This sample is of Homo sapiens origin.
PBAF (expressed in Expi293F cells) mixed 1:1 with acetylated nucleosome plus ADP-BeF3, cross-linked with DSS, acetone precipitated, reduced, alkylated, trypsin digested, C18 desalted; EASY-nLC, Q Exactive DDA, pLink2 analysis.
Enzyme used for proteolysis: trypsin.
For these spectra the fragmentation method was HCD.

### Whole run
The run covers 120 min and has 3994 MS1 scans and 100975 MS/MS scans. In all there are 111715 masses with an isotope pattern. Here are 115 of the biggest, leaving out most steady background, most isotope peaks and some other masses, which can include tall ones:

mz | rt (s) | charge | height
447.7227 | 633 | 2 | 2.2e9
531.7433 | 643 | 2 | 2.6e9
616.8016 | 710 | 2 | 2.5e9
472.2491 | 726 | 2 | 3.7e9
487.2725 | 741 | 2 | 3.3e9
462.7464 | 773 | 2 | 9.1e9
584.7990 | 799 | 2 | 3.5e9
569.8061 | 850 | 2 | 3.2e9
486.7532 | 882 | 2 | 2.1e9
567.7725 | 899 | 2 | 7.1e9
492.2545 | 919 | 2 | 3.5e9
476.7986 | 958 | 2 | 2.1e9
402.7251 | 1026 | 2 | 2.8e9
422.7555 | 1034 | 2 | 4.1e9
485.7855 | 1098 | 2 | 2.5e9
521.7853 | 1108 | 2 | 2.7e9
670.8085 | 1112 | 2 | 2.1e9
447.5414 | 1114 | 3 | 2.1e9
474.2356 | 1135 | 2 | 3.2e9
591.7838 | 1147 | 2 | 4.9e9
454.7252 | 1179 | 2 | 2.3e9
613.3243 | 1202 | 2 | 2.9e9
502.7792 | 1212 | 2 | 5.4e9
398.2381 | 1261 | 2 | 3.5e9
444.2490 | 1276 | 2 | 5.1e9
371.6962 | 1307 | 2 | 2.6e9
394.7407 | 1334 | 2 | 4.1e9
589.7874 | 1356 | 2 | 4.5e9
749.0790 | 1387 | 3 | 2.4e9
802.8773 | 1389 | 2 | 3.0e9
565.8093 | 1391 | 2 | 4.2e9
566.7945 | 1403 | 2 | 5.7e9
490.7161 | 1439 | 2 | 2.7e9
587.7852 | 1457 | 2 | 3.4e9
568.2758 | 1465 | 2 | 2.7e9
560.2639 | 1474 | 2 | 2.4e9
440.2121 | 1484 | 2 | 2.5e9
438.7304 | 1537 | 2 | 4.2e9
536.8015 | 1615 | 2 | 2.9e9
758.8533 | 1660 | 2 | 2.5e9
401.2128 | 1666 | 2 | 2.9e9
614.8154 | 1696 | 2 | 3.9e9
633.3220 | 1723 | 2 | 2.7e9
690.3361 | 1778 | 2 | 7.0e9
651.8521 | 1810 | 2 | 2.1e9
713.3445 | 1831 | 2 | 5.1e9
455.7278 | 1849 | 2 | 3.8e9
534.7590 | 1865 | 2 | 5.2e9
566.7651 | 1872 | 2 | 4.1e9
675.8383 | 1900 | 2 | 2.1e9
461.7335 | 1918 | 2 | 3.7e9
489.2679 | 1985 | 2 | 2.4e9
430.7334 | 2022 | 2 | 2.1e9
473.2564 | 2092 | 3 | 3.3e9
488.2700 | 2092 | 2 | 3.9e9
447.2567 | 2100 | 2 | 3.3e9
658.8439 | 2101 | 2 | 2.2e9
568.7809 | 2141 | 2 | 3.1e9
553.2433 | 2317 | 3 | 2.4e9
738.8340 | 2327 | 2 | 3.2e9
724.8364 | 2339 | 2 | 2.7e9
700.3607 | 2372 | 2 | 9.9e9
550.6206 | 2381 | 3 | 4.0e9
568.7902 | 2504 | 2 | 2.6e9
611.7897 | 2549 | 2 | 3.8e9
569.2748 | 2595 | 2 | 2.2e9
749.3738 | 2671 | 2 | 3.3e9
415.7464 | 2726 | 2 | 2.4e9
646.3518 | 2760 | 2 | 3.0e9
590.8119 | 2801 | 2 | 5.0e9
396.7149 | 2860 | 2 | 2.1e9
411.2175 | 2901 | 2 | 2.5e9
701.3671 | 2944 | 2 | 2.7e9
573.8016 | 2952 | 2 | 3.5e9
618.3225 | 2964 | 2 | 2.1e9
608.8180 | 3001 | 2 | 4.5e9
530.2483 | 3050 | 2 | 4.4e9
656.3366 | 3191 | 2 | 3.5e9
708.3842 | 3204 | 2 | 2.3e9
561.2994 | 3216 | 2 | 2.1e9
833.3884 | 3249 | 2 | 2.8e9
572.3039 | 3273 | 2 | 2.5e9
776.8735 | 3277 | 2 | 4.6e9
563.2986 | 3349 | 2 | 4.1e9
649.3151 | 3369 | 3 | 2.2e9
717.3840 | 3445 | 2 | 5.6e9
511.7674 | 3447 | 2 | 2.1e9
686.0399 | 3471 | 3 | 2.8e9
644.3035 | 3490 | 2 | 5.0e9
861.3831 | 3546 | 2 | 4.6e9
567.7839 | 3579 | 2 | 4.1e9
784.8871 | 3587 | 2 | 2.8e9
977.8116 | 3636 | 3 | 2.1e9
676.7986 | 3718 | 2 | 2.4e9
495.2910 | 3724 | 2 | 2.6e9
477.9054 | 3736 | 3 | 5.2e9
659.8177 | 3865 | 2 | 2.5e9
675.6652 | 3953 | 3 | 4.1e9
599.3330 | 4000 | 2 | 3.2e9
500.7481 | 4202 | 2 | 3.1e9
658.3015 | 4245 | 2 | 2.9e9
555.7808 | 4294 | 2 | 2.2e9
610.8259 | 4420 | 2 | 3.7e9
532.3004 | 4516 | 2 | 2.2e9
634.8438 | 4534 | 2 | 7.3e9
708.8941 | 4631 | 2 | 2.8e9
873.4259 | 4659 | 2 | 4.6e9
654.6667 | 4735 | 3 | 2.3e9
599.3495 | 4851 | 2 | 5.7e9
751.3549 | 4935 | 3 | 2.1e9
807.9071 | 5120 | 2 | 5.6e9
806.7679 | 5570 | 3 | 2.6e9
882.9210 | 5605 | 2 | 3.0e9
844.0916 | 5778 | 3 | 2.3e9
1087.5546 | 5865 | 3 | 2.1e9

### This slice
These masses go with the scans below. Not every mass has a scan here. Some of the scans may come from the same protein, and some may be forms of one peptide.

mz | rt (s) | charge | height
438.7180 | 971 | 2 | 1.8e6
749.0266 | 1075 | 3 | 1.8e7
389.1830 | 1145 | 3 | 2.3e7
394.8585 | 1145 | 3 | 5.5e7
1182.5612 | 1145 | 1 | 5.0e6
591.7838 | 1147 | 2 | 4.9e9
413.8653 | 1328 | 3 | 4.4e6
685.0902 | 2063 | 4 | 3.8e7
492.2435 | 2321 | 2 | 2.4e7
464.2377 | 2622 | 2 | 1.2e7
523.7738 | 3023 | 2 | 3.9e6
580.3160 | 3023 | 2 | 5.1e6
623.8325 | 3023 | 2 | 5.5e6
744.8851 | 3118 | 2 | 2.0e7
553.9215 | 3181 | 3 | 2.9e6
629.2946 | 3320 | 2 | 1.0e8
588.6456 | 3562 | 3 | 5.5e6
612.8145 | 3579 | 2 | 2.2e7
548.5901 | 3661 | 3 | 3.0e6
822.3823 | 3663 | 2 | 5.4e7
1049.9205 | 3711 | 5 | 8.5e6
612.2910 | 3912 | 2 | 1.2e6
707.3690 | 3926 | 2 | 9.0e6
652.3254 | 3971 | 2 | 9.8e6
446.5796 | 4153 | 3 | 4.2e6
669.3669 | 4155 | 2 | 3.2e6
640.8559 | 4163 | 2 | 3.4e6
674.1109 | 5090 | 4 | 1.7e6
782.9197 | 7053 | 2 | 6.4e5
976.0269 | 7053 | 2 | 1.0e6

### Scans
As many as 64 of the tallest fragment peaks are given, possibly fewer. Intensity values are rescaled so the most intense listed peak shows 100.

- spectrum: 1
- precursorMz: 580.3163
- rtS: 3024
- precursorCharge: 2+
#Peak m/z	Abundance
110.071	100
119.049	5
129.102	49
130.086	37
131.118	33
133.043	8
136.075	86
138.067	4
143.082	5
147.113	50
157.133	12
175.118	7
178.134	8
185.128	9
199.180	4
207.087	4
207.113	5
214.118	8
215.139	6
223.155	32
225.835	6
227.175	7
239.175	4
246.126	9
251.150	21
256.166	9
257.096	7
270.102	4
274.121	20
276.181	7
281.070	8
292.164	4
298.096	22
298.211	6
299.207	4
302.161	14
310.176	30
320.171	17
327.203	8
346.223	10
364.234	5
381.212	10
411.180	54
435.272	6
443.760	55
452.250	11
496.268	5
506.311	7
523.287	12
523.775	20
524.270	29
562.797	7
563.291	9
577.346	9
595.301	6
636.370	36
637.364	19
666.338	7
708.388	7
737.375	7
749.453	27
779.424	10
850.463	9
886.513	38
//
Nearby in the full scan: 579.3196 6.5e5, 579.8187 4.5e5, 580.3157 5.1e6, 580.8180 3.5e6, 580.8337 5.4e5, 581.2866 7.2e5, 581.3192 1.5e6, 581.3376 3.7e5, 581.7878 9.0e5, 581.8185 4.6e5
Likeliest peptide: LC[Carbamidomethyl]HILAAAYK (0.99)
Assignments:
  147.113 y1 +K
  310.176 y2 +Y
  381.212 y3 +A
  452.250 y4 +A
  523.287 y5 +A
  636.370 y6 +L
  749.453 y7 +I
  886.513 y8 +H
  443.760 y8^2
  523.775 y9^2 +C[Carbamidomethyl]
  274.121 b2 +LC[Carbamidomethyl]
  411.180 b3 +H
  524.270 b4 +I
  708.388 b6 +LA
  779.424 b7 +A
  850.463 b8 +A
  129.102 y1-H2O
  130.086 y1-NH3
  292.164 y2-H2O
  246.126 a2
  496.268 a4
  143.082 internal AA
  157.133 internal LA-CO
  185.128 internal LA
  199.180 internal IL-CO
  214.118 internal AAA
  223.155 internal HI-CO
  227.175 internal IL
  251.150 internal HI
  256.166 internal LAA
  270.102 internal C[Carbamidomethyl]H-CO
  298.096 internal C[Carbamidomethyl]H
  298.211 internal ILA
  327.203 internal LAAA
  364.234 internal HIL
  435.272 internal HILA
  110.071 immonium H
  133.043 immonium C(cam)
  136.075 immonium Y

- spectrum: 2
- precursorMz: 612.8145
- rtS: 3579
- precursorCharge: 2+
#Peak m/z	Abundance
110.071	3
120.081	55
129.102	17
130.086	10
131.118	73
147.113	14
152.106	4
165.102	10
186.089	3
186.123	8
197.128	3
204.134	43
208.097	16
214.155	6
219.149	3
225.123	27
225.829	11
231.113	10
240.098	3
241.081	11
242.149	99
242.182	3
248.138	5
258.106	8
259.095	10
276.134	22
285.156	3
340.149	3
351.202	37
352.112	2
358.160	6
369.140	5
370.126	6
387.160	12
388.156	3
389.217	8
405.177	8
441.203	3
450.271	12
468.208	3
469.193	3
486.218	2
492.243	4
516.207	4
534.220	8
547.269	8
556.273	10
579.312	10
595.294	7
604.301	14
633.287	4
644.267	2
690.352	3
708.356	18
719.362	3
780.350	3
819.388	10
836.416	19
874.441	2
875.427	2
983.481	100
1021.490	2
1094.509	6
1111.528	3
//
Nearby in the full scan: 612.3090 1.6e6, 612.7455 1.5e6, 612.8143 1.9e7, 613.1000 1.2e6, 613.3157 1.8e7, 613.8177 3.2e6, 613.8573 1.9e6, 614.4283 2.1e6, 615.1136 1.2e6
Likeliest peptide: LQFQEEVFGK (0.99)
Assignments:
  147.113 y1 +K
  204.134 y2 +G
  351.202 y3 +F
  450.271 y4 +V
  579.312 y5 +E
  708.356 y6 +E
  836.416 y7 +Q
  983.481 y8 +F
  492.243 y8^2
  556.273 y9^2 +Q
  242.149 b2 +LQ
  389.217 b3 +F
  1021.490 b8
  129.102 y1-H2O
  130.086 y1-NH3
  186.123 y2-H2O
  819.388 y7-NH3
  1094.509 y9-NH3
  547.269 y9-H2O^2
  225.123 b2-NH3
  214.155 a2
  604.301 precursor-NH3^2
  240.098 internal QE-H2O
  248.138 internal QF-CO
  258.106 internal QE
  276.134 internal QF
  340.149 internal EEV-H2O
  358.160 internal EEV
  405.177 internal FQE
  486.218 internal QEEV
  534.220 internal FQEE
  120.081 immonium F

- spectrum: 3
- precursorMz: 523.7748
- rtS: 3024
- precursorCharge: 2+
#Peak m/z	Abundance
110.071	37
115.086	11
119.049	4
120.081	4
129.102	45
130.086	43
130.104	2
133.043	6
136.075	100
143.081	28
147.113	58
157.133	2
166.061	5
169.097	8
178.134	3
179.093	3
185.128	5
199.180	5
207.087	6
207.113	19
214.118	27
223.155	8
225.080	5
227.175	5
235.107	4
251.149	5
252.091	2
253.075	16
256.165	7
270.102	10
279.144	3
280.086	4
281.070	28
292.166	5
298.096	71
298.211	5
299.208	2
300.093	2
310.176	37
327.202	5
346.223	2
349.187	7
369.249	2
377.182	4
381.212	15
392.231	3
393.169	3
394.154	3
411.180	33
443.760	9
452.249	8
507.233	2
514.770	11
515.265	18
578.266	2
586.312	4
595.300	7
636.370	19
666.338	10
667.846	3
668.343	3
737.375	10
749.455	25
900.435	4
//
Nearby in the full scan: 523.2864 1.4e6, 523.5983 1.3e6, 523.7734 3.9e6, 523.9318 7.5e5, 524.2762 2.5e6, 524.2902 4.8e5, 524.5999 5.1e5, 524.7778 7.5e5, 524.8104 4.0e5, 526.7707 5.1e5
Compared with scan 1, this peptide measures about 113.08 Da lighter. The two peak together, so the shorter may have broken off the longer in the ion source. Recurring here: that scan's y1, y2, y3, y4, y6, y7 and y8^2. Shifted by that mass: that scan's b3 to 298.096 (b2 here), b4 to 411.180 (b3 here), b6 to 595.300 (b5 here), b7 to 666.338 (b6 here), b8 to 737.375 (b7 here).
Likeliest peptide: C[Carbamidomethyl]HILAAAYK (0.99)
Assignments:
  147.113 y1 +K
  310.176 y2 +Y
  381.212 y3 +A
  452.249 y4 +A
  636.370 y6 +LA
  749.455 y7 +I
  443.760 y8^2 +H
  298.096 b2 +C[Carbamidomethyl]H
  411.180 b3 +I
  595.300 b5 +LA
  666.338 b6 +A
  737.375 b7 +A
  900.435 b8 +Y
  129.102 y1-H2O
  130.086 y1-NH3
  292.166 y2-H2O
  280.086 b2-H2O
  393.169 b3-H2O
  133.043 a1
  270.102 a2
  514.770 precursor-H2O^2
  515.265 precursor-NH3^2
  115.086 internal AA-CO
  143.081 internal AA
  157.133 internal LA-CO
  185.128 internal LA
  199.180 internal IL-CO
  207.113 internal AY-CO
  214.118 internal AAA
  223.155 internal HI-CO
  227.175 internal IL
  235.107 internal AY
  251.149 internal HI
  256.165 internal LAA
  298.211 internal ILA
  327.202 internal LAAA
  369.249 internal ILAA
  377.182 internal AAAY
  110.071 immonium H
  136.075 immonium Y
  130.104 y1-H2O+i

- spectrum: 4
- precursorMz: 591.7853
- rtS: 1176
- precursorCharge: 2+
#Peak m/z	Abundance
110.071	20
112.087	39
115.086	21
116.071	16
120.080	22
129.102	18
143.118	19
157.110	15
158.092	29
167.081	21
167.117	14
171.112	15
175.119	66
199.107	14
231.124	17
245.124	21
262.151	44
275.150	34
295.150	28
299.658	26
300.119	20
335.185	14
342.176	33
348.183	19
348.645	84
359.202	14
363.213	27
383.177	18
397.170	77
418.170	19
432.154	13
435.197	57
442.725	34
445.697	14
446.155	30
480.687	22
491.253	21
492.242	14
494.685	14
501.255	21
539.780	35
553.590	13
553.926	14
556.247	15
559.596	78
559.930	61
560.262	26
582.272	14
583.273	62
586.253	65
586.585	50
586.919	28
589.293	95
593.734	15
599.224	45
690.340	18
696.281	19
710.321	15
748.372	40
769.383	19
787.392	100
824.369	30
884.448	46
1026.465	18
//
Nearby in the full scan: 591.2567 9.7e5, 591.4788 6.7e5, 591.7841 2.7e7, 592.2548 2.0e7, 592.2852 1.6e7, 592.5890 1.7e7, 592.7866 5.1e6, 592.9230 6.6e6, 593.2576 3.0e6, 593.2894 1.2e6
Likeliest peptide: RYDFQNPSR (0.99)
Assignments:
  175.119 y1 +R
  262.151 y2 +S
  359.202 y3 +P
  748.372 y6 +FQN
  1026.465 y8 +YD
  435.197 b3 +RYD
  582.272 b4 +F
  710.321 b5 +Q
  824.369 b6 +N
  157.110 y1-H2O
  158.092 y1-NH3
  245.124 y2-NH3
  342.176 y3-NH3
  418.170 b3-NH3
  583.273 precursor-NH3^2
  112.087 immonium R-NH3
  120.080 immonium F

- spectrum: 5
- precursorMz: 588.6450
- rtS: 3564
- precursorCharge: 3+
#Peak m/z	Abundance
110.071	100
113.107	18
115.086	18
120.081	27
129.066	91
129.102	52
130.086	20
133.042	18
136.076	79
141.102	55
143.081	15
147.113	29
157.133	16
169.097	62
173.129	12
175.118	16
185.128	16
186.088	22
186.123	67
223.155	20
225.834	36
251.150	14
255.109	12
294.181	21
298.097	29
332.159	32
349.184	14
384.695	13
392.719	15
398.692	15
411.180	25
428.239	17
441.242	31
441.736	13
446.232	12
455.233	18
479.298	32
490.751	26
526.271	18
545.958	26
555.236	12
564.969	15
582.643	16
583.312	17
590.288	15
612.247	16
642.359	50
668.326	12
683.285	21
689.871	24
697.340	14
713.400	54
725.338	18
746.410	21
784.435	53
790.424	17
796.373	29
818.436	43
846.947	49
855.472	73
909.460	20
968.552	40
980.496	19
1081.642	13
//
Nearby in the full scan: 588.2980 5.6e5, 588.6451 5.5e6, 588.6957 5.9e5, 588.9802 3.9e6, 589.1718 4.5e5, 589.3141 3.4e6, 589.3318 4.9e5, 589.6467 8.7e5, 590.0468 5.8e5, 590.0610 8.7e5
Likeliest peptide: AGGSLC[Carbamidomethyl]HILAAAYK[Carbamidomethyl]FK (0.90)
Assignments:
  147.113 y1 +K
  294.181 y2 +F
  479.298 y3 +K[Carbamidomethyl]
  642.359 y4 +Y
  713.400 y5 +A
  784.435 y6 +A
  392.719 y6^2
  855.472 y7 +A
  428.239 y7^2
  968.552 y8 +L
  1081.642 y9 +I
  689.871 y11^2 +C[Carbamidomethyl]H
  746.410 y12^2 +L
  818.436 y14^2 +GS
  545.958 y14^3
  846.947 y15^2 +G
  564.969 y15^3
  129.066 b2 +AG
  186.088 b3 +G
  683.285 b7
  796.373 b8 +I
  398.692 b8^2
  909.460 b9 +L
  455.233 b9^2
  980.496 b10 +A
  490.751 b10^2
  526.271 b11^2 +A
  129.102 y1-H2O
  130.086 y1-NH3
  255.109 b4-H2O
  446.232 b9-H2O^2
  582.643 precursor-H2O^3
  115.086 internal AA-CO
  143.081 internal AA
  157.133 internal LA-CO
  185.128 internal LA
  223.155 internal HI-CO
  251.150 internal HI
  298.097 internal C[Carbamidomethyl]H
  349.184 internal YK[Carbamidomethyl]
  411.180 internal LC[Carbamidomethyl]H
  110.071 immonium H
  120.081 immonium F
  133.042 immonium C(cam)
  136.076 immonium Y

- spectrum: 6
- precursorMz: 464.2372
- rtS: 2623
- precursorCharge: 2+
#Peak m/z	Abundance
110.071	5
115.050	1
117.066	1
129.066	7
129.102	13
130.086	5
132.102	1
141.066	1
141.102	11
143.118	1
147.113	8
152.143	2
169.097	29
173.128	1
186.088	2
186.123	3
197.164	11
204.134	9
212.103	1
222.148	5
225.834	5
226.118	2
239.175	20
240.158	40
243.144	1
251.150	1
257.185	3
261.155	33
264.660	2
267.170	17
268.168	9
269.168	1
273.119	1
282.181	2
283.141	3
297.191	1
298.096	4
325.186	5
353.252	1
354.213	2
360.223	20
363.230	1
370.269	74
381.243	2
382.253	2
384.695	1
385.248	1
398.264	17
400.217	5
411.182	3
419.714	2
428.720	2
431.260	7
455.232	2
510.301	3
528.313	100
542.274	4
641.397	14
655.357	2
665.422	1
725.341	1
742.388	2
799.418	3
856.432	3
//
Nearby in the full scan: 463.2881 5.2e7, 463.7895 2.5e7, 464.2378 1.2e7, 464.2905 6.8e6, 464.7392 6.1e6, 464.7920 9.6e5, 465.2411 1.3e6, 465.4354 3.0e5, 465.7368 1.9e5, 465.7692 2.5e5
Relative to scan 5, this peptide measures about 836.45 Da lighter. Shared peaks include that scan's b2 and b3. Moved by the same mass, divided by the ion's charge: that scan's y8 to 132.102 (y1 here), y15^2 to 428.720 (y8^2 here).
Likeliest peptide: AGGSLC[Carbamidomethyl]HIL (0.90)
Assignments:
  132.102 y1 +L
  542.274 y4 +C[Carbamidomethyl]HI
  655.357 y5 +L
  742.388 y6 +S
  799.418 y7 +G
  856.432 y8 +G
  428.720 y8^2
  129.066 b2 +AG
  186.088 b3 +G
  273.119 b4 +S
  419.714 y8-H2O^2
  455.232 precursor-H2O^2
  110.071 immonium H

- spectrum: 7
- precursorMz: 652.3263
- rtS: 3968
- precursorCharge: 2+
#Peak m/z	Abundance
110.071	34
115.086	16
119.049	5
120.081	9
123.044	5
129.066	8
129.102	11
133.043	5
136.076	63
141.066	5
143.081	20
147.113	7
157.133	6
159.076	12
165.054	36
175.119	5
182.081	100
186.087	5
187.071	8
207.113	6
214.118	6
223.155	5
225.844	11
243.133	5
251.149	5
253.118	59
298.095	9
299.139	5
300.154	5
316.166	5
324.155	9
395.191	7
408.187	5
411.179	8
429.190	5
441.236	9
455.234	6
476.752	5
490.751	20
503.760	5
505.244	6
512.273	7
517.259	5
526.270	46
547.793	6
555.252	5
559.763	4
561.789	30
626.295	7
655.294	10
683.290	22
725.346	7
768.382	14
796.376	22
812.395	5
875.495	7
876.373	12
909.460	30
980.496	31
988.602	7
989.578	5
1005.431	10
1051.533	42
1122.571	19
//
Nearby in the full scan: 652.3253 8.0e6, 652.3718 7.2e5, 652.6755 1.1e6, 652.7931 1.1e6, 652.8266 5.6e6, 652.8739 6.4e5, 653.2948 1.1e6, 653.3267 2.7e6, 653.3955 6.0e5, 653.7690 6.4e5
Compared with scan 5, this peptide measures about 460.28 Da lighter. The peaks in common include scan 5's b3, b7, b8, b9, b9^2, b10, b10^2 and b11^2. Shifted by that mass: that scan's y4 to 182.081 (y1 here), y5 to 253.118 (y2 here), y6 to 324.155 (y3 here), y7 to 395.191 (y4 here).
Likeliest peptide: AGGSLC[Carbamidomethyl]HILAAAY (0.99)
Assignments:
  182.081 y1 +Y
  253.118 y2 +A
  324.155 y3 +A
  395.191 y4 +A
  129.066 b2 +AG
  186.087 b3 +G
  683.290 b7
  796.376 b8 +I
  909.460 b9 +L
  455.234 b9^2
  980.496 b10 +A
  490.751 b10^2
  1051.533 b11 +A
  526.270 b11^2
  1122.571 b12 +A
  561.789 b12^2
  655.294 a7
  768.382 a8
  115.086 internal AA-CO
  143.081 internal AA
  214.118 internal AAA
  223.155 internal HI-CO
  251.149 internal HI
  298.095 internal C[Carbamidomethyl]H
  411.179 internal LC[Carbamidomethyl]H
  110.071 immonium H
  133.043 immonium C(cam)
  136.076 immonium Y

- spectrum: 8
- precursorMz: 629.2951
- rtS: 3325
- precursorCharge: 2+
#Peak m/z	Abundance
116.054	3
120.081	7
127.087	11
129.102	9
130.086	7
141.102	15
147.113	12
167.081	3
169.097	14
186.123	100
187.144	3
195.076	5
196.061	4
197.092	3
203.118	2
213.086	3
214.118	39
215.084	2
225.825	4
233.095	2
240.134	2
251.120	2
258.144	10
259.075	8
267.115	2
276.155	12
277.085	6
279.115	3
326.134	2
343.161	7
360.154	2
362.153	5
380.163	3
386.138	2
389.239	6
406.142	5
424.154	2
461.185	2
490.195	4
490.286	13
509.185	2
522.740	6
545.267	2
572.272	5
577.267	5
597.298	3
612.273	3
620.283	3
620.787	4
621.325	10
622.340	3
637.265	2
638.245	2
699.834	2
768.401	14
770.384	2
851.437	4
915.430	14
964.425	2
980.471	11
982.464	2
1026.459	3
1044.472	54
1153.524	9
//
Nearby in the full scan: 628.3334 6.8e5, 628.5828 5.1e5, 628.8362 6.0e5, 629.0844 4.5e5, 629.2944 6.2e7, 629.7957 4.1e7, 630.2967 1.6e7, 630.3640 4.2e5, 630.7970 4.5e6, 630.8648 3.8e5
Likeliest peptide: NVEM[Oxidation]FMTIEK (0.99)
Assignments:
  147.113 y1 +K
  276.155 y2 +E
  389.239 y3 +I
  490.286 y4 +T
  621.325 y5 +M
  768.401 y6 +F
  915.430 y7 +M[Oxidation]
  1044.472 y8 +E
  522.740 y8^2
  572.272 y9^2 +V
  214.118 b2 +NV
  343.161 b3 +E
  490.195 b4 +M[Oxidation]
  637.265 b5 +F
  129.102 y1-H2O
  130.086 y1-NH3
  258.144 y2-H2O
  851.437 y7-CH4SO
  980.471 y8-CH4SO
  1026.459 y8-H2O
  197.092 b2-NH3
  326.134 b3-NH3
  964.425 b8-H2O
  186.123 a2
  597.298 precursor-CH4SO^2
  620.787 precursor-NH3^2
  215.084 internal MT-H2O
  233.095 internal MT
  251.120 internal FM-CO
  259.075 internal EM[Oxidation]-H2O
  277.085 internal EM[Oxidation]
  279.115 internal FM
  362.153 internal FMT-H2O
  380.163 internal FMT
  406.142 internal EM[Oxidation]F-H2O
  424.154 internal EM[Oxidation]F
  120.081 immonium F

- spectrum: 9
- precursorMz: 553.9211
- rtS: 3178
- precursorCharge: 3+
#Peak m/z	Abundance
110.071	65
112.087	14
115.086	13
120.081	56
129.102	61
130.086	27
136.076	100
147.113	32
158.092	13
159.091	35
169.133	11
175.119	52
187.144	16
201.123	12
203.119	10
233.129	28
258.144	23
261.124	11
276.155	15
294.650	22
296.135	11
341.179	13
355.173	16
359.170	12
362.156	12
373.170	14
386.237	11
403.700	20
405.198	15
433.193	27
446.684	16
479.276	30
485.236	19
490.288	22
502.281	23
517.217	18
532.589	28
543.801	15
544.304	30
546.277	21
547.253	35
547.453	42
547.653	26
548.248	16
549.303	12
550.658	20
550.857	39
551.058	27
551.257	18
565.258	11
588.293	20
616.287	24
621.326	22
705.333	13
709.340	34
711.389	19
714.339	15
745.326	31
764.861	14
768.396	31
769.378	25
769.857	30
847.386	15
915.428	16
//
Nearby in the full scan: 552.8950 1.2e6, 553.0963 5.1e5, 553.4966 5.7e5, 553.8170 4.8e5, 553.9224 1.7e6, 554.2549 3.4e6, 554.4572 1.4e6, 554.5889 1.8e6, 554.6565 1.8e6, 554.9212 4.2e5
Relative to scan 8, the neutral mass is about 402.17 Da heavier. Recurring here: scan 8's y1, y2, y4, y5, y6 and y7. Shifted by that mass: that scan's b2 to 616.287 (b5 here), b3 to 745.326 (b6 here).
Likeliest peptide: MDRNVEM[Oxidation]FMTIEK (0.99)
Assignments:
  147.113 y1 +K
  276.155 y2 +E
  490.288 y4 +TI
  621.326 y5 +M
  768.396 y6 +F
  915.428 y7 +M[Oxidation]
  764.861 y12^2
  517.217 b4
  616.287 b5 +V
  745.326 b6 +E
  373.170 b6^2
  446.684 b7^2 +M[Oxidation]
  129.102 y1-H2O
  130.086 y1-NH3
  258.144 y2-H2O
  588.293 a5
  532.589 precursor-CH4SO^3
  548.248 precursor-NH3^3
  112.087 immonium R-NH3
  120.081 immonium F

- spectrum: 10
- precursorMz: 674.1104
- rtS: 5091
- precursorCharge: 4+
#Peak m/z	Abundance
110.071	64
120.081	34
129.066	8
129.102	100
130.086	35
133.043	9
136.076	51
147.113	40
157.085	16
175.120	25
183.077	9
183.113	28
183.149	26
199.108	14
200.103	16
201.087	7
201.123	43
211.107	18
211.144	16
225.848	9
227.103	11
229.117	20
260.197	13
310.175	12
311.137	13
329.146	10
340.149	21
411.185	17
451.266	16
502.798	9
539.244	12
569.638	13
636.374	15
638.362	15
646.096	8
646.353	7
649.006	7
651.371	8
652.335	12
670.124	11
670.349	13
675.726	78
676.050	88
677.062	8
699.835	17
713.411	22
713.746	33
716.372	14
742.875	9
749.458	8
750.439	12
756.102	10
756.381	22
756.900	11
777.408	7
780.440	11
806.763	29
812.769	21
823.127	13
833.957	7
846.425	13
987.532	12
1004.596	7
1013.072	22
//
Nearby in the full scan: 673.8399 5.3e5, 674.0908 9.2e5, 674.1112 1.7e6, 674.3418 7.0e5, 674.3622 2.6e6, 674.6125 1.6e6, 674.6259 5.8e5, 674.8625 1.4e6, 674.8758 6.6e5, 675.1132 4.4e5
Compared with scan 1, this peptide measures about 1533.79 Da heavier. Recurring here: that scan's y1, y2, y6 and y7.
Likeliest peptide: LPIKC[Carbamidomethyl]FLDFKAGGSLC[Carbamidomethyl]HILAAAYK (0.90)
Assignments:
  147.113 y1 +K
  310.175 y2 +Y
  636.374 y6
  749.458 y7 +I
  652.335 y12^2
  716.372 y14^2 +AG
  569.638 y16^3 +FK
  211.144 b2 +LP
  987.532 b8
  649.006 b17^3
  129.102 y1-H2O
  130.086 y1-NH3
  183.149 a2
  110.071 immonium H
  120.081 immonium F
  133.043 immonium C(cam)
  136.076 immonium Y

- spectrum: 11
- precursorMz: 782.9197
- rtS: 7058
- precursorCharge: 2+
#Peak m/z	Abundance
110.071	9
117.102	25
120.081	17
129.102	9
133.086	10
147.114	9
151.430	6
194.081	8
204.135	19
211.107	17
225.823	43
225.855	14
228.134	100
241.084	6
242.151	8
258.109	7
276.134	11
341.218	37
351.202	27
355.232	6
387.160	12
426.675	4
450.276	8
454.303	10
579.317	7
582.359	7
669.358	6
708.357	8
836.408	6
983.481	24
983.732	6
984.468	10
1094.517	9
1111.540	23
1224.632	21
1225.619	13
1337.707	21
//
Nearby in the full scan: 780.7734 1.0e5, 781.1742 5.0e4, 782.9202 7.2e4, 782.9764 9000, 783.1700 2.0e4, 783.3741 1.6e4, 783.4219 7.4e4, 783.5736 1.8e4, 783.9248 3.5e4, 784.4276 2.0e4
Against scan 2, the neutral mass is about 340.21 Da heavier. The peaks in common include that scan's y1, y2, y3, y4, y5, y6, y7 and y8. Moved by the same mass: that scan's b2 to 582.359 (b5 here).
Likeliest peptide: VQLLQFQEEVFGK (0.99)
Assignments:
  147.114 y1 +K
  204.135 y2 +G
  351.202 y3 +F
  450.276 y4 +V
  579.317 y5 +E
  708.357 y6 +E
  836.408 y7 +Q
  983.481 y8 +F
  1111.540 y9 +Q
  1224.632 y10 +L
  1337.707 y11 +L
  669.358 y11^2
  228.134 b2 +VQ
  341.218 b3 +L
  454.303 b4 +L
  582.359 b5 +Q
  129.102 y1-H2O
  1094.517 y9-NH3
  211.107 b2-NH3
  242.151 internal QL
  258.109 internal QE
  276.134 internal QF
  355.232 internal QLL
  120.081 immonium F

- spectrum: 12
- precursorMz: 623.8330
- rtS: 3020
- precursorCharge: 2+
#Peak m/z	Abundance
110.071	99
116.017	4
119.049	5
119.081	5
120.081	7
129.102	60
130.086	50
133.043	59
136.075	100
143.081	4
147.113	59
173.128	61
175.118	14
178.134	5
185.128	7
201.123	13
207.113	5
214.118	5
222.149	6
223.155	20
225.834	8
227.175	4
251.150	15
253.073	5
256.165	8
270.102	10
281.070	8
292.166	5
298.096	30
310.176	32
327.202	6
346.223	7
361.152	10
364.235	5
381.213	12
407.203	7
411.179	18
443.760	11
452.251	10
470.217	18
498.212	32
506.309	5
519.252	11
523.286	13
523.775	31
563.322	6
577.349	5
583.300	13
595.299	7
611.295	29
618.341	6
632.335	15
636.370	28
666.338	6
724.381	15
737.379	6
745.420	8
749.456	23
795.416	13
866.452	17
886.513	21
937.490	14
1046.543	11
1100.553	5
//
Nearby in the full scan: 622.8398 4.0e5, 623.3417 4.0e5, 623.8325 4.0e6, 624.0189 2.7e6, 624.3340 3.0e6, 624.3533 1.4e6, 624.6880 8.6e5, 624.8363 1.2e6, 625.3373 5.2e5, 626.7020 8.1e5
Relative to scan 1, the neutral mass is about 87.03 Da heavier. The two peak together, so the shorter may have broken off the longer in the ion source. Recurring here: scan 1's y3, y4, y5, y6, y7, y8, y8^2 and y9^2. Shifted by that mass: that scan's b2 to 361.152 (b3 here), b3 to 498.212 (b4 here), b4 to 611.295 (b5 here), b6 to 795.416 (b7 here), b7 to 866.452 (b8 here).
Likeliest peptide: SLC[Carbamidomethyl]HILAAAYK (0.99)
Assignments:
  147.113 y1 +K
  310.176 y2 +Y
  381.213 y3 +A
  452.251 y4 +A
  523.286 y5 +A
  636.370 y6 +L
  749.456 y7 +I
  886.513 y8 +H
  443.760 y8^2
  1046.543 y9 +C[Carbamidomethyl]
  523.775 y9^2
  201.123 b2 +SL
  361.152 b3 +C[Carbamidomethyl]
  498.212 b4 +H
  611.295 b5 +I
  724.381 b6 +L
  795.416 b7 +A
  866.452 b8 +A
  937.490 b9 +A
  1100.553 b10 +Y
  129.102 y1-H2O
  130.086 y1-NH3
  292.166 y2-H2O
  173.128 a2
  470.217 a4
  583.300 a5
  143.081 internal AA
  185.128 internal LA
  214.118 internal AAA
  223.155 internal HI-CO
  227.175 internal IL
  251.150 internal HI
  256.165 internal LAA
  270.102 internal C[Carbamidomethyl]H-CO
  298.096 internal C[Carbamidomethyl]H
  327.202 internal LAAA
  364.235 internal HIL
  411.179 internal LC[Carbamidomethyl]H
  110.071 immonium H
  133.043 immonium C(cam)
  136.075 immonium Y

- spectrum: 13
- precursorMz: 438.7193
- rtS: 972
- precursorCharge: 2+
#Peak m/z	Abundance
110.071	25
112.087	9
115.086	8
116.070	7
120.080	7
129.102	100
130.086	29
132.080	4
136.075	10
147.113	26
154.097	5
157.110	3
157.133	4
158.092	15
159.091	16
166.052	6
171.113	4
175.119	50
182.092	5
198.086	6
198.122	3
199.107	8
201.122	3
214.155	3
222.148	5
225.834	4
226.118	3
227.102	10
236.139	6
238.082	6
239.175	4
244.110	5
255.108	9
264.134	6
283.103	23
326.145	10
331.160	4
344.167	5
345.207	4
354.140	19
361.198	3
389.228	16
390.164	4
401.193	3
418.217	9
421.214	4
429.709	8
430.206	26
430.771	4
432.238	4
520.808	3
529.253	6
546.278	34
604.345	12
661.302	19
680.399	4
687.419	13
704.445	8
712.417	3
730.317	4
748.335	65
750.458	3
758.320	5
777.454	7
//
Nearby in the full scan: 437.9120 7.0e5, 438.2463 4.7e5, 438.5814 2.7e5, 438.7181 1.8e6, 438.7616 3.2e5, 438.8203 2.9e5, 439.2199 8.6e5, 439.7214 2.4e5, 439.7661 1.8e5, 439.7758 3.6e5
Likeliest peptide: KSDQGWR (0.99)
Assignments:
  175.119 y1 +R
  361.198 y2 +W
  418.217 y3 +G
  546.278 y4 +Q
  661.302 y5 +D
  748.335 y6 +S
  331.160 b3 +KSD
  157.110 y1-H2O
  158.092 y1-NH3
  344.167 y2-NH3
  401.193 y3-NH3
  529.253 y4-NH3
  198.122 b2-H2O
  199.107 b2-NH3
  429.709 precursor-H2O^2
  430.206 precursor-NH3^2
  112.087 immonium R-NH3
  159.091 immonium W

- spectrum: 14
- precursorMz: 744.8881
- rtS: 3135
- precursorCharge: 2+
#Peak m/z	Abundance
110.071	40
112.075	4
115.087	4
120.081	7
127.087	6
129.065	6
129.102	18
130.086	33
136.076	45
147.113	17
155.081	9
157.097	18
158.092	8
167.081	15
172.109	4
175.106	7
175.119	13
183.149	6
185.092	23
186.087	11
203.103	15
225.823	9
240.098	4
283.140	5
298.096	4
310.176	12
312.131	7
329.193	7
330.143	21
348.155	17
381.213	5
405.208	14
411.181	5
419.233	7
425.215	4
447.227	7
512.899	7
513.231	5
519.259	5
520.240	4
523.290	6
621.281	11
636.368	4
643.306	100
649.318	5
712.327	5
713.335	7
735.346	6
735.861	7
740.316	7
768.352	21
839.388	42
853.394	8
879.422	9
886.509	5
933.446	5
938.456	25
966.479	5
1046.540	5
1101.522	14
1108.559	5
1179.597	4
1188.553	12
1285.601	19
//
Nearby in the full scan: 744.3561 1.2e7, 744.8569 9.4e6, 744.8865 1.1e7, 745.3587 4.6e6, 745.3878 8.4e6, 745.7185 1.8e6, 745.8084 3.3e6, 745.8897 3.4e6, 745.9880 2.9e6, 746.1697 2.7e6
Likeliest peptide: [Carbamidomethyl]-AGGSLC[Carbamidomethyl]HILAAAYK (0.25) or something else (0.75)
Assignments:
  147.113 y1 +K
  310.176 y2 +Y
  381.213 y3 +A
  523.290 y5 +AA
  636.368 y6 +L
  886.509 y8 +HI
  1046.540 y9 +C[Carbamidomethyl]
  129.065 b1 +[Carbamidomethyl]-A
  186.087 b2 +G
  330.143 b4 +GS
  740.316 b7 +LC[Carbamidomethyl]H
  853.394 b8 +I
  966.479 b9 +L
  519.259 b10^2 +A
  1108.559 b11 +A
  1179.597 b12 +A
  129.102 y1-H2O
  130.086 y1-NH3
  312.131 b4-H2O
  425.215 b5-H2O
  158.092 a2
  411.181 internal LC[Carbamidomethyl]H
  110.071 immonium H
  136.076 immonium Y

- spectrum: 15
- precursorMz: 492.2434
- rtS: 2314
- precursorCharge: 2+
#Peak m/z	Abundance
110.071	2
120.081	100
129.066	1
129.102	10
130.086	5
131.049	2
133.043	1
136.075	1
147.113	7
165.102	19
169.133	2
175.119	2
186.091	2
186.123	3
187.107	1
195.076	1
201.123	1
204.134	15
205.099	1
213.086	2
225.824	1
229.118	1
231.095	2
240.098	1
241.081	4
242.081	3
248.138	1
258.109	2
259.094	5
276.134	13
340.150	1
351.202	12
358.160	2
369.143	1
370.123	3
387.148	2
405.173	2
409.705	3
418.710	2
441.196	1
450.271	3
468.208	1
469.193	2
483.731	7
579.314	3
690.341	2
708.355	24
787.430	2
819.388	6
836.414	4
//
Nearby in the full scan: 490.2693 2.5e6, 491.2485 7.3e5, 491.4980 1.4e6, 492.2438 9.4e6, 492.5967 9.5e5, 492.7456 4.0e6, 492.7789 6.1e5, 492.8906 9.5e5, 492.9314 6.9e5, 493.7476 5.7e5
Relative to scan 2, this peptide measures about 241.14 Da lighter. Shared peaks include that scan's y1, y2, y3, y4, y5, y6 and y7.
Likeliest peptide: FQEEVFGK (0.99)
Assignments:
  147.113 y1 +K
  204.134 y2 +G
  351.202 y3 +F
  450.271 y4 +V
  579.314 y5 +E
  708.355 y6 +E
  836.414 y7 +Q
  418.710 y7^2
  276.134 b2 +FQ
  405.173 b3 +E
  129.102 y1-H2O
  130.086 y1-NH3
  186.123 y2-H2O
  187.107 y2-NH3
  690.341 y6-H2O
  819.388 y7-NH3
  409.705 y7-H2O^2
  248.138 a2
  483.731 precursor-NH3^2
  201.123 internal EV-CO
  229.118 internal EV
  231.095 internal EE-CO
  240.098 internal QE-H2O
  241.081 internal EE-H2O
  258.109 internal QE
  259.094 internal EE
  340.150 internal EEV-H2O
  358.160 internal EEV
  369.143 internal QEE-H2O
  387.148 internal QEE
  120.081 immonium F

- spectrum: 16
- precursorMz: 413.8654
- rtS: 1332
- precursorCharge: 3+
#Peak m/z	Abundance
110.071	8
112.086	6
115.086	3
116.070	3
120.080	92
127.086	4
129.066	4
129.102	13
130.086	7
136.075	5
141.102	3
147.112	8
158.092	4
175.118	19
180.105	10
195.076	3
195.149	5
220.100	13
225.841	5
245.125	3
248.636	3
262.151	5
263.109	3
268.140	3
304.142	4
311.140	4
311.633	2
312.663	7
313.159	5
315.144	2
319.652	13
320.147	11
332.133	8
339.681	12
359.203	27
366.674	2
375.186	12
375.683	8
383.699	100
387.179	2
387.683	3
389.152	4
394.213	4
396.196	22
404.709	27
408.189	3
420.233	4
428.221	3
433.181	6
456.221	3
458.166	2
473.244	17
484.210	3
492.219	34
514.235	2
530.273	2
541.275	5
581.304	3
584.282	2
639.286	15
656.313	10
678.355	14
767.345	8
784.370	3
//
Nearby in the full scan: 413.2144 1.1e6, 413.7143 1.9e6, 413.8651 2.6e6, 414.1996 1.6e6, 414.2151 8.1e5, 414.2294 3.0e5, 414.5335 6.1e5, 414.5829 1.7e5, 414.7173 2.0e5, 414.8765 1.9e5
Against scan 4, the neutral mass is about 57.02 Da heavier. Shared peaks include scan 4's y1, y2 and y3. Moved by the same mass: scan 4's b3 to 492.219, b4 to 639.286, b5 to 767.345.
Likeliest peptide: [Carbamidomethyl]-RYDFQNPSR (0.60) or RYD[Carbamidomethyl]FQNPSR (0.10) or something else (0.30)
Positional isomers that this scan does not fully resolve.
Assignments, taking the likeliest candidate:
  175.118 y1 +R
  262.151 y2 +S
  359.203 y3 +P
  180.105 y3^2
  473.244 y4 +N
  492.219 b3 +[Carbamidomethyl]-RYD
  639.286 b4 +F
  320.147 b4^2
  767.345 b5 +Q
  158.092 y1-NH3
  245.125 y2-NH3
  456.221 y4-NH3
  584.282 y5-NH3
  311.140 b4-H2O^2
  311.633 b4-NH3^2
  408.189 precursor-NH3^3
  112.086 immonium R-NH3
  120.080 immonium F
  136.075 immonium Y

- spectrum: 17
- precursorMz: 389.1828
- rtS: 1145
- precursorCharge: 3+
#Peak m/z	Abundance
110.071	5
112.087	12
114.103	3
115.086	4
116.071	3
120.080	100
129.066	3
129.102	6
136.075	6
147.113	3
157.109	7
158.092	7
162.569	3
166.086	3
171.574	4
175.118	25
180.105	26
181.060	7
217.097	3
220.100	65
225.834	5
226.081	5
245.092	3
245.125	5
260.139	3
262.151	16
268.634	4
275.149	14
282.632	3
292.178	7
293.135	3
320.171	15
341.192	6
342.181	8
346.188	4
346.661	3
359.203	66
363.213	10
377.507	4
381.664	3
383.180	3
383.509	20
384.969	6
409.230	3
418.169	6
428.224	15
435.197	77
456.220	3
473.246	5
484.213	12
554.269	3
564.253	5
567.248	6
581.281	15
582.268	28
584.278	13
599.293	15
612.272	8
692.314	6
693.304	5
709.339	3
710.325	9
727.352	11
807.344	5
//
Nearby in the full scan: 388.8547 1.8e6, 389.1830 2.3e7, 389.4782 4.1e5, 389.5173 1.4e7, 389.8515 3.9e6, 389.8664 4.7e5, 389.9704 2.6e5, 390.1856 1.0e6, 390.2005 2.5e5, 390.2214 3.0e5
Likeliest peptide: RYDFQ[Ammonia-loss]NPSR (0.40) or RYDFQN[Ammonia-loss]PSR (0.30) or something else (0.30)
Positional isomers that this scan does not fully resolve.
Assignments, taking the likeliest candidate:
  175.118 y1 +R
  262.151 y2 +S
  359.203 y3 +P
  180.105 y3^2
  473.246 y4 +N
  584.278 y5 +Q[Ammonia-loss]
  320.171 b2 +RY
  435.197 b3 +D
  582.268 b4 +F
  693.304 b5 +Q[Ammonia-loss]
  807.344 b6 +N
  157.109 y1-H2O
  158.092 y1-NH3
  245.125 y2-NH3
  341.192 y3-H2O
  342.181 y3-NH3
  456.220 y4-NH3
  567.248 y5-NH3
  418.169 b3-NH3
  564.253 b4-H2O
  282.632 b4-H2O^2
  292.178 a2
  554.269 a4
  383.180 precursor-H2O^3
  383.509 precursor-NH3^3
  226.081 internal Q[Ammonia-loss]N
  112.087 immonium R-NH3
  120.080 immonium F
  136.075 immonium Y

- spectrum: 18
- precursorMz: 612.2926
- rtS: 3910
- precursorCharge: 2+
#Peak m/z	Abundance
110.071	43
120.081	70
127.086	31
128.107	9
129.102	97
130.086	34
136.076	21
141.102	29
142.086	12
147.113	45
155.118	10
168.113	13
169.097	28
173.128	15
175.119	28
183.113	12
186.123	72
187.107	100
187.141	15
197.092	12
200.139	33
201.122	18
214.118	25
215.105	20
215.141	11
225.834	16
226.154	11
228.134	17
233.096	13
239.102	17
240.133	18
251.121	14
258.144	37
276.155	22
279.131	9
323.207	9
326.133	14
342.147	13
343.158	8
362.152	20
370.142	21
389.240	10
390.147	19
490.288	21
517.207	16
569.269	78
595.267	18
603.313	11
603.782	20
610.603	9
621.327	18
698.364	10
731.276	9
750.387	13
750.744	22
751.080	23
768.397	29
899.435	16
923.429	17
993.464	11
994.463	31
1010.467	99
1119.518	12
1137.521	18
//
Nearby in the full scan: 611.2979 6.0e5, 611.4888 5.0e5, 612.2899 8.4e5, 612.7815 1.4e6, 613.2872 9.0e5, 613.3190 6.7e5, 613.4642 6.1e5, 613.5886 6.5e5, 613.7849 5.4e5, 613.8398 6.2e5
Relative to scan 8, the neutral mass is about 34.01 Da lighter. The peaks in common include scan 8's b2, y1, y2, y3, y4, y5 and y6. Shifted by that mass: scan 8's y8 to 1010.467.
Likeliest peptide: NVE[Dehydrated]MFMTIEK (0.85) or something else (0.15)
Assignments:
  147.113 y1 +K
  276.155 y2 +E
  389.240 y3 +I
  490.288 y4 +T
  621.327 y5 +M
  768.397 y6 +F
  899.435 y7 +M
  1010.467 y8 +E[Dehydrated]
  214.118 b2 +NV
  129.102 y1-H2O
  130.086 y1-NH3
  258.144 y2-H2O
  603.313 y5-H2O
  750.387 y6-H2O
  197.092 b2-NH3
  186.123 a2
  603.782 precursor-NH3^2
  342.147 internal VE[Dehydrated]M
  390.147 internal E[Dehydrated]MF
  120.081 immonium F

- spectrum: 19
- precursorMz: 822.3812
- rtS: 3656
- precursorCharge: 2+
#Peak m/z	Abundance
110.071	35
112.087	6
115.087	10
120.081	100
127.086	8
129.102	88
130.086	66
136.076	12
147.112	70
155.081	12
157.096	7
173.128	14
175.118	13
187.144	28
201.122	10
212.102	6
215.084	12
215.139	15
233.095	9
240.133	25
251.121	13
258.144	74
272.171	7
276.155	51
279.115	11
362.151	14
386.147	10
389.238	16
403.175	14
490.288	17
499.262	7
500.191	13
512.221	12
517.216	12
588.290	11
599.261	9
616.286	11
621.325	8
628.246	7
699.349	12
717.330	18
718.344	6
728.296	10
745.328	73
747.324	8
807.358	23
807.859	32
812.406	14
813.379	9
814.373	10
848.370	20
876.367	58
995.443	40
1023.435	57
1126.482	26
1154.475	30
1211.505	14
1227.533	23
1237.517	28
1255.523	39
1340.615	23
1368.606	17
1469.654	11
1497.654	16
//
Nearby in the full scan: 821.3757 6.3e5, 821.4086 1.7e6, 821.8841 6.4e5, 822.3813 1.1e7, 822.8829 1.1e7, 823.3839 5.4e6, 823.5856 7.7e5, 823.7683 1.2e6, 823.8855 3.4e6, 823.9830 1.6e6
Compared with scan 9, this peptide measures about 15.99 Da lighter. Shared peaks include that scan's b4, b5, b6, y1, y2, y4 and y5.
Likeliest peptide: MDRNVEMFMTIEK (0.99)
Assignments:
  147.112 y1 +K
  276.155 y2 +E
  389.238 y3 +I
  490.288 y4 +T
  621.325 y5 +M
  699.349 y11^2
  403.175 b3 +MDR
  517.216 b4 +N
  616.286 b5 +V
  745.328 b6 +E
  876.367 b7 +M
  1023.435 b8 +F
  512.221 b8^2
  1154.475 b9 +M
  1255.523 b10 +T
  1368.606 b11 +I
  1497.654 b12 +E
  129.102 y1-H2O
  130.086 y1-NH3
  258.144 y2-H2O
  386.147 b3-NH3
  500.191 b4-NH3
  599.261 b5-NH3
  728.296 b6-NH3
  1237.517 b10-H2O
  588.290 a5
  717.330 a6
  848.370 a7
  995.443 a8
  1126.482 a9
  1227.533 a10
  1340.615 a11
  1469.654 a12
  813.379 precursor-H2O^2
  187.144 internal TI-CO
  215.084 internal MT-H2O
  215.139 internal TI
  233.095 internal MT
  251.121 internal MF-CO
  279.115 internal MF
  499.262 internal RNVE
  112.087 immonium R-NH3
  120.081 immonium F

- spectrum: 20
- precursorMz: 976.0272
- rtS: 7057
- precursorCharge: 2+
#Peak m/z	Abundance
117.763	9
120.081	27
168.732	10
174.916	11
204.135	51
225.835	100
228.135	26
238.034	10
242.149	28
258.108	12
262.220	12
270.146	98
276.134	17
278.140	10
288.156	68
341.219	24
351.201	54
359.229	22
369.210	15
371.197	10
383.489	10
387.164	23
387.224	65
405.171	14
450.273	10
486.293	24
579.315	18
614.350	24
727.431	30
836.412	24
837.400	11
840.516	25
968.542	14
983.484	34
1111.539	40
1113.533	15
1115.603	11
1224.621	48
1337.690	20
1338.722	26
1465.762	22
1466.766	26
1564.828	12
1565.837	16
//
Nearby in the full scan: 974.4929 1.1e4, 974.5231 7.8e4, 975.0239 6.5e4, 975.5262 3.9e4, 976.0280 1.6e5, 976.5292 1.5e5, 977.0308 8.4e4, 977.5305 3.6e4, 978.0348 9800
Against scan 11, the neutral mass is about 386.21 Da heavier. The two peak together, so the shorter may have broken off the longer in the ion source. Shared peaks include scan 11's y3, y4, y5, y7, y8, y9, y10 and y11. Moved by the same mass: that scan's b2 to 614.350 (b6 here), b3 to 727.431 (b7 here), b4 to 840.516 (b8 here).
Likeliest peptide: SSLVVQLLQFQEEVFGK (0.99)
Assignments:
  204.135 y2 +GK
  351.201 y3 +F
  450.273 y4 +V
  579.315 y5 +E
  836.412 y7 +QE
  983.484 y8 +F
  1111.539 y9 +Q
  1224.621 y10 +L
  1337.690 y11 +L
  1465.762 y12 +Q
  1564.828 y13 +V
  288.156 b3 +SSL
  387.224 b4 +V
  486.293 b5 +V
  614.350 b6 +Q
  727.431 b7 +L
  840.516 b8 +L
  270.146 b3-H2O
  369.210 b4-H2O
  359.229 a4
  228.135 internal VQ
  242.149 internal QL
  258.108 internal QE
  276.134 internal QF
  341.219 internal VQL
  120.081 immonium F
  1466.766 y12+i
  1565.837 y13+i

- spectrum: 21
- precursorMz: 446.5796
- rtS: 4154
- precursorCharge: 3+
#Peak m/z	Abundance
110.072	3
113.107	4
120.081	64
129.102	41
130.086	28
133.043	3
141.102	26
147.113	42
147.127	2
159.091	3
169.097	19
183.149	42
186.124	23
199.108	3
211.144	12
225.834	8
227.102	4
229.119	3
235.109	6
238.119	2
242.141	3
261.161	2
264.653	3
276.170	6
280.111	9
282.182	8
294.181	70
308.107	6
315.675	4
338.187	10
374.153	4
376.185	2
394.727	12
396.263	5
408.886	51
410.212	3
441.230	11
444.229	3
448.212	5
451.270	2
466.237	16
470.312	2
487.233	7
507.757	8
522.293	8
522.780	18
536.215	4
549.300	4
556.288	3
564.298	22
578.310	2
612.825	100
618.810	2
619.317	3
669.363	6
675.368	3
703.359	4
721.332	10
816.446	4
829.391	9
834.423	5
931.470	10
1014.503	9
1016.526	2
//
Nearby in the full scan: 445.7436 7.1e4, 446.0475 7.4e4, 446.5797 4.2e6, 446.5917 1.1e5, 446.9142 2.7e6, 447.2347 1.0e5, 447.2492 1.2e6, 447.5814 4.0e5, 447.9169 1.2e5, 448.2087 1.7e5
Likeliest peptide: LPIK[Carbamidomethyl]C[Carbamidomethyl]FLDFK (0.90)
Assignments:
  147.113 y1 +K
  294.181 y2 +F
  522.293 y4 +LD
  829.391 y6 +C[Carbamidomethyl]F
  1014.503 y7 +K[Carbamidomethyl]
  507.757 y7^2
  564.298 y8^2 +I
  612.825 y9^2 +P
  408.886 y9^3
  211.144 b2 +LP
  816.446 b6
  522.780 b8^2 +LD
  129.102 y1-H2O
  130.086 y1-NH3
  276.170 y2-H2O
  183.149 a2
  669.363 precursor^2
  229.119 internal LD
  261.161 internal FL
  280.111 internal C[Carbamidomethyl]F-CO
  308.107 internal C[Carbamidomethyl]F
  376.185 internal FLD
  396.263 internal PIK[Carbamidomethyl]
  536.215 internal C[Carbamidomethyl]FLD
  556.288 internal PIK[Carbamidomethyl]C[Carbamidomethyl]
  703.359 internal PIK[Carbamidomethyl]C[Carbamidomethyl]F
  120.081 immonium F
  133.043 immonium C(cam)

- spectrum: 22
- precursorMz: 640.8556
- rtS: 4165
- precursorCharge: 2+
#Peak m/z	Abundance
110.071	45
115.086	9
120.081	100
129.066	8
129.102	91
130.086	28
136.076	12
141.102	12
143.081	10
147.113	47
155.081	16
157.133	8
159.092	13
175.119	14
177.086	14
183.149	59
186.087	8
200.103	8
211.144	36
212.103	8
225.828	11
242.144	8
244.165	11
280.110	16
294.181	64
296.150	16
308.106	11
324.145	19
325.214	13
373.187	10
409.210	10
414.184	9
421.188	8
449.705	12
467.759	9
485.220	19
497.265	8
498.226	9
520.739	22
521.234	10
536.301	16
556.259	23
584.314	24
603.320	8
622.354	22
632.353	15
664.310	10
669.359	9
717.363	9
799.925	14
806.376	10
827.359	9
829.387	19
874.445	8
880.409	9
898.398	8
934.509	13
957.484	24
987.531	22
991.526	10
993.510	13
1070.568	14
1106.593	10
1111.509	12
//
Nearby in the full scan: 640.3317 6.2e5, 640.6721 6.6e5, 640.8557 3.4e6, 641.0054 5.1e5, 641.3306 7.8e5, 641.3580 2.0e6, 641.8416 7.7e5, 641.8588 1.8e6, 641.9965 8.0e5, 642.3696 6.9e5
Against scan 21, the neutral mass is about 57.02 Da lighter. Shared peaks include that scan's b2, y1, y2 and y6. Shifted by that mass, divided by the ion's charge: scan 21's y7 to 957.484, y9^2 to 584.314.
Likeliest peptide: LPIKC[Carbamidomethyl]FLDFK (0.99)
Assignments:
  147.113 y1 +K
  294.181 y2 +F
  409.210 y3 +D
  669.359 y5 +FL
  829.387 y6 +C[Carbamidomethyl]
  957.484 y7 +K
  1070.568 y8 +I
  584.314 y9^2 +P
  211.144 b2 +LP
  987.531 b8
  129.102 y1-H2O
  130.086 y1-NH3
  183.149 a2
  280.110 internal C[Carbamidomethyl]F-CO
  308.106 internal C[Carbamidomethyl]F
  421.188 internal C[Carbamidomethyl]FL
  120.081 immonium F

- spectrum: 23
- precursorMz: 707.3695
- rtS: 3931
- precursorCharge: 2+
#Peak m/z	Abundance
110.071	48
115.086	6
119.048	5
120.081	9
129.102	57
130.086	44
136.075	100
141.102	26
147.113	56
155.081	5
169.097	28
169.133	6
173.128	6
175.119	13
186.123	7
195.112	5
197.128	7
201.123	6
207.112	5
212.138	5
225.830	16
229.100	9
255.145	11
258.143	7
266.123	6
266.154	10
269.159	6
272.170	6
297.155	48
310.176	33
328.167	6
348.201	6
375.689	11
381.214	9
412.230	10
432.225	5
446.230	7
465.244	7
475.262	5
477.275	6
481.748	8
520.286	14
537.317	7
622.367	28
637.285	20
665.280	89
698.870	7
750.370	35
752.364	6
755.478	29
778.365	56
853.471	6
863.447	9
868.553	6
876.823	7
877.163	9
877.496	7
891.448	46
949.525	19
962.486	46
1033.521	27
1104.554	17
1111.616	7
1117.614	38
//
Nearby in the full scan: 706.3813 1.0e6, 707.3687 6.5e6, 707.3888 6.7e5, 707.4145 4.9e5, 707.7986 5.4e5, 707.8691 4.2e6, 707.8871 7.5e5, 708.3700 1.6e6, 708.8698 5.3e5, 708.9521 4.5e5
Relative to scan 12, this peptide measures about 167.07 Da heavier. Shared peaks include that scan's y1, y2 and y3. Moved by the same mass: that scan's b4 to 665.280 (b7 here), b5 to 778.365 (b8 here), b6 to 891.448 (b9 here), b7 to 962.486 (b10 here), b8 to 1033.521 (b11 here).
Likeliest peptide: AGGS[Dehydrated]LC[Carbamidomethyl]HILAAAYK (0.80) or something else (0.20)
Assignments:
  147.113 y1 +K
  310.176 y2 +Y
  381.214 y3 +A
  665.280 b7
  778.365 b8 +I
  891.448 b9 +L
  446.230 b9^2
  962.486 b10 +A
  481.748 b10^2
  1033.521 b11 +A
  1104.554 b12 +A
  129.102 y1-H2O
  130.086 y1-NH3
  637.285 a7
  750.370 a8
  297.155 internal GGS[Dehydrated]L
  110.071 immonium H
  136.075 immonium Y

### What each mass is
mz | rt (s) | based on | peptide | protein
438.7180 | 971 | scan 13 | KSDQGWR | SMARCC2
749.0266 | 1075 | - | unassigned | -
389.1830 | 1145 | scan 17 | RYDFQ[Ammonia-loss]NPSR (only a guess) | SMARCC2, if the peptide is right
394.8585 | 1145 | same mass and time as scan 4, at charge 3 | RYDFQNPSR | SMARCC2
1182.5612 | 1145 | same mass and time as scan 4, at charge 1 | RYDFQNPSR | SMARCC2
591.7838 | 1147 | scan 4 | RYDFQNPSR | SMARCC2
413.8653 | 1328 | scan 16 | [Carbamidomethyl]-RYDFQNPSR (uncertain) | SMARCC2, if the peptide is right
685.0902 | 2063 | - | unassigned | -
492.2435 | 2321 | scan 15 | FQEEVFGK | SMARCC2
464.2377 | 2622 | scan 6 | AGGSLC[Carbamidomethyl]HIL | SMARCC2
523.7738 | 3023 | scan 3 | C[Carbamidomethyl]HILAAAYK | SMARCC2
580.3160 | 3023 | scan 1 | LC[Carbamidomethyl]HILAAAYK | SMARCC2
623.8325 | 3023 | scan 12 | SLC[Carbamidomethyl]HILAAAYK | SMARCC2
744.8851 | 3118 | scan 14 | [Carbamidomethyl]-AGGSLC[Carbamidomethyl]HILAAAYK (only a guess) | SMARCC2, if the peptide is right
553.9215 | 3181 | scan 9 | MDRNVEM[Oxidation]FMTIEK | SMARCC2
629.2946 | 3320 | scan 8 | NVEM[Oxidation]FMTIEK | SMARCC2
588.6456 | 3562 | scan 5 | AGGSLC[Carbamidomethyl]HILAAAYK[Carbamidomethyl]FK | SMARCC2
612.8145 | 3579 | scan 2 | LQFQEEVFGK | SMARCC2
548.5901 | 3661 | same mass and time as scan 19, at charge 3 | MDRNVEMFMTIEK | SMARCC2
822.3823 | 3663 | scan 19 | MDRNVEMFMTIEK | SMARCC2
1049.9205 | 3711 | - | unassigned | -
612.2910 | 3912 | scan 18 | NVE[Dehydrated]MFMTIEK | SMARCC2
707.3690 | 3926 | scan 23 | AGGS[Dehydrated]LC[Carbamidomethyl]HILAAAYK (uncertain) | SMARCC2, if the peptide is right
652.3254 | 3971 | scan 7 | AGGSLC[Carbamidomethyl]HILAAAY | SMARCC2
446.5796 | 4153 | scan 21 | LPIK[Carbamidomethyl]C[Carbamidomethyl]FLDFK | SMARCC2
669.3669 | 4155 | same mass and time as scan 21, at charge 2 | LPIK[Carbamidomethyl]C[Carbamidomethyl]FLDFK | SMARCC2
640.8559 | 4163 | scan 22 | LPIKC[Carbamidomethyl]FLDFK | SMARCC2
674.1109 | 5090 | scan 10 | LPIKC[Carbamidomethyl]FLDFKAGGSLC[Carbamidomethyl]HILAAAYK | SMARCC2
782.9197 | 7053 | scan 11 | VQLLQFQEEVFGK | SMARCC2
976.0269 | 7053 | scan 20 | SSLVVQLLQFQEEVFGK | SMARCC2

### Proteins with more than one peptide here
- Scans 1, 2, 3, 4, 5, 6, 7, 8, 9, 10, 11, 12, 13, 15, 18, 19, 20, 21 and 22: 16 peptides of SWI/SNF complex subunit SMARCC2 (SMARCC2, Q8TAQ2). These scans cover residues 50-66 and 76-129 of its 1214 residues. Scans 14, 16, 17 and 23 may belong here too.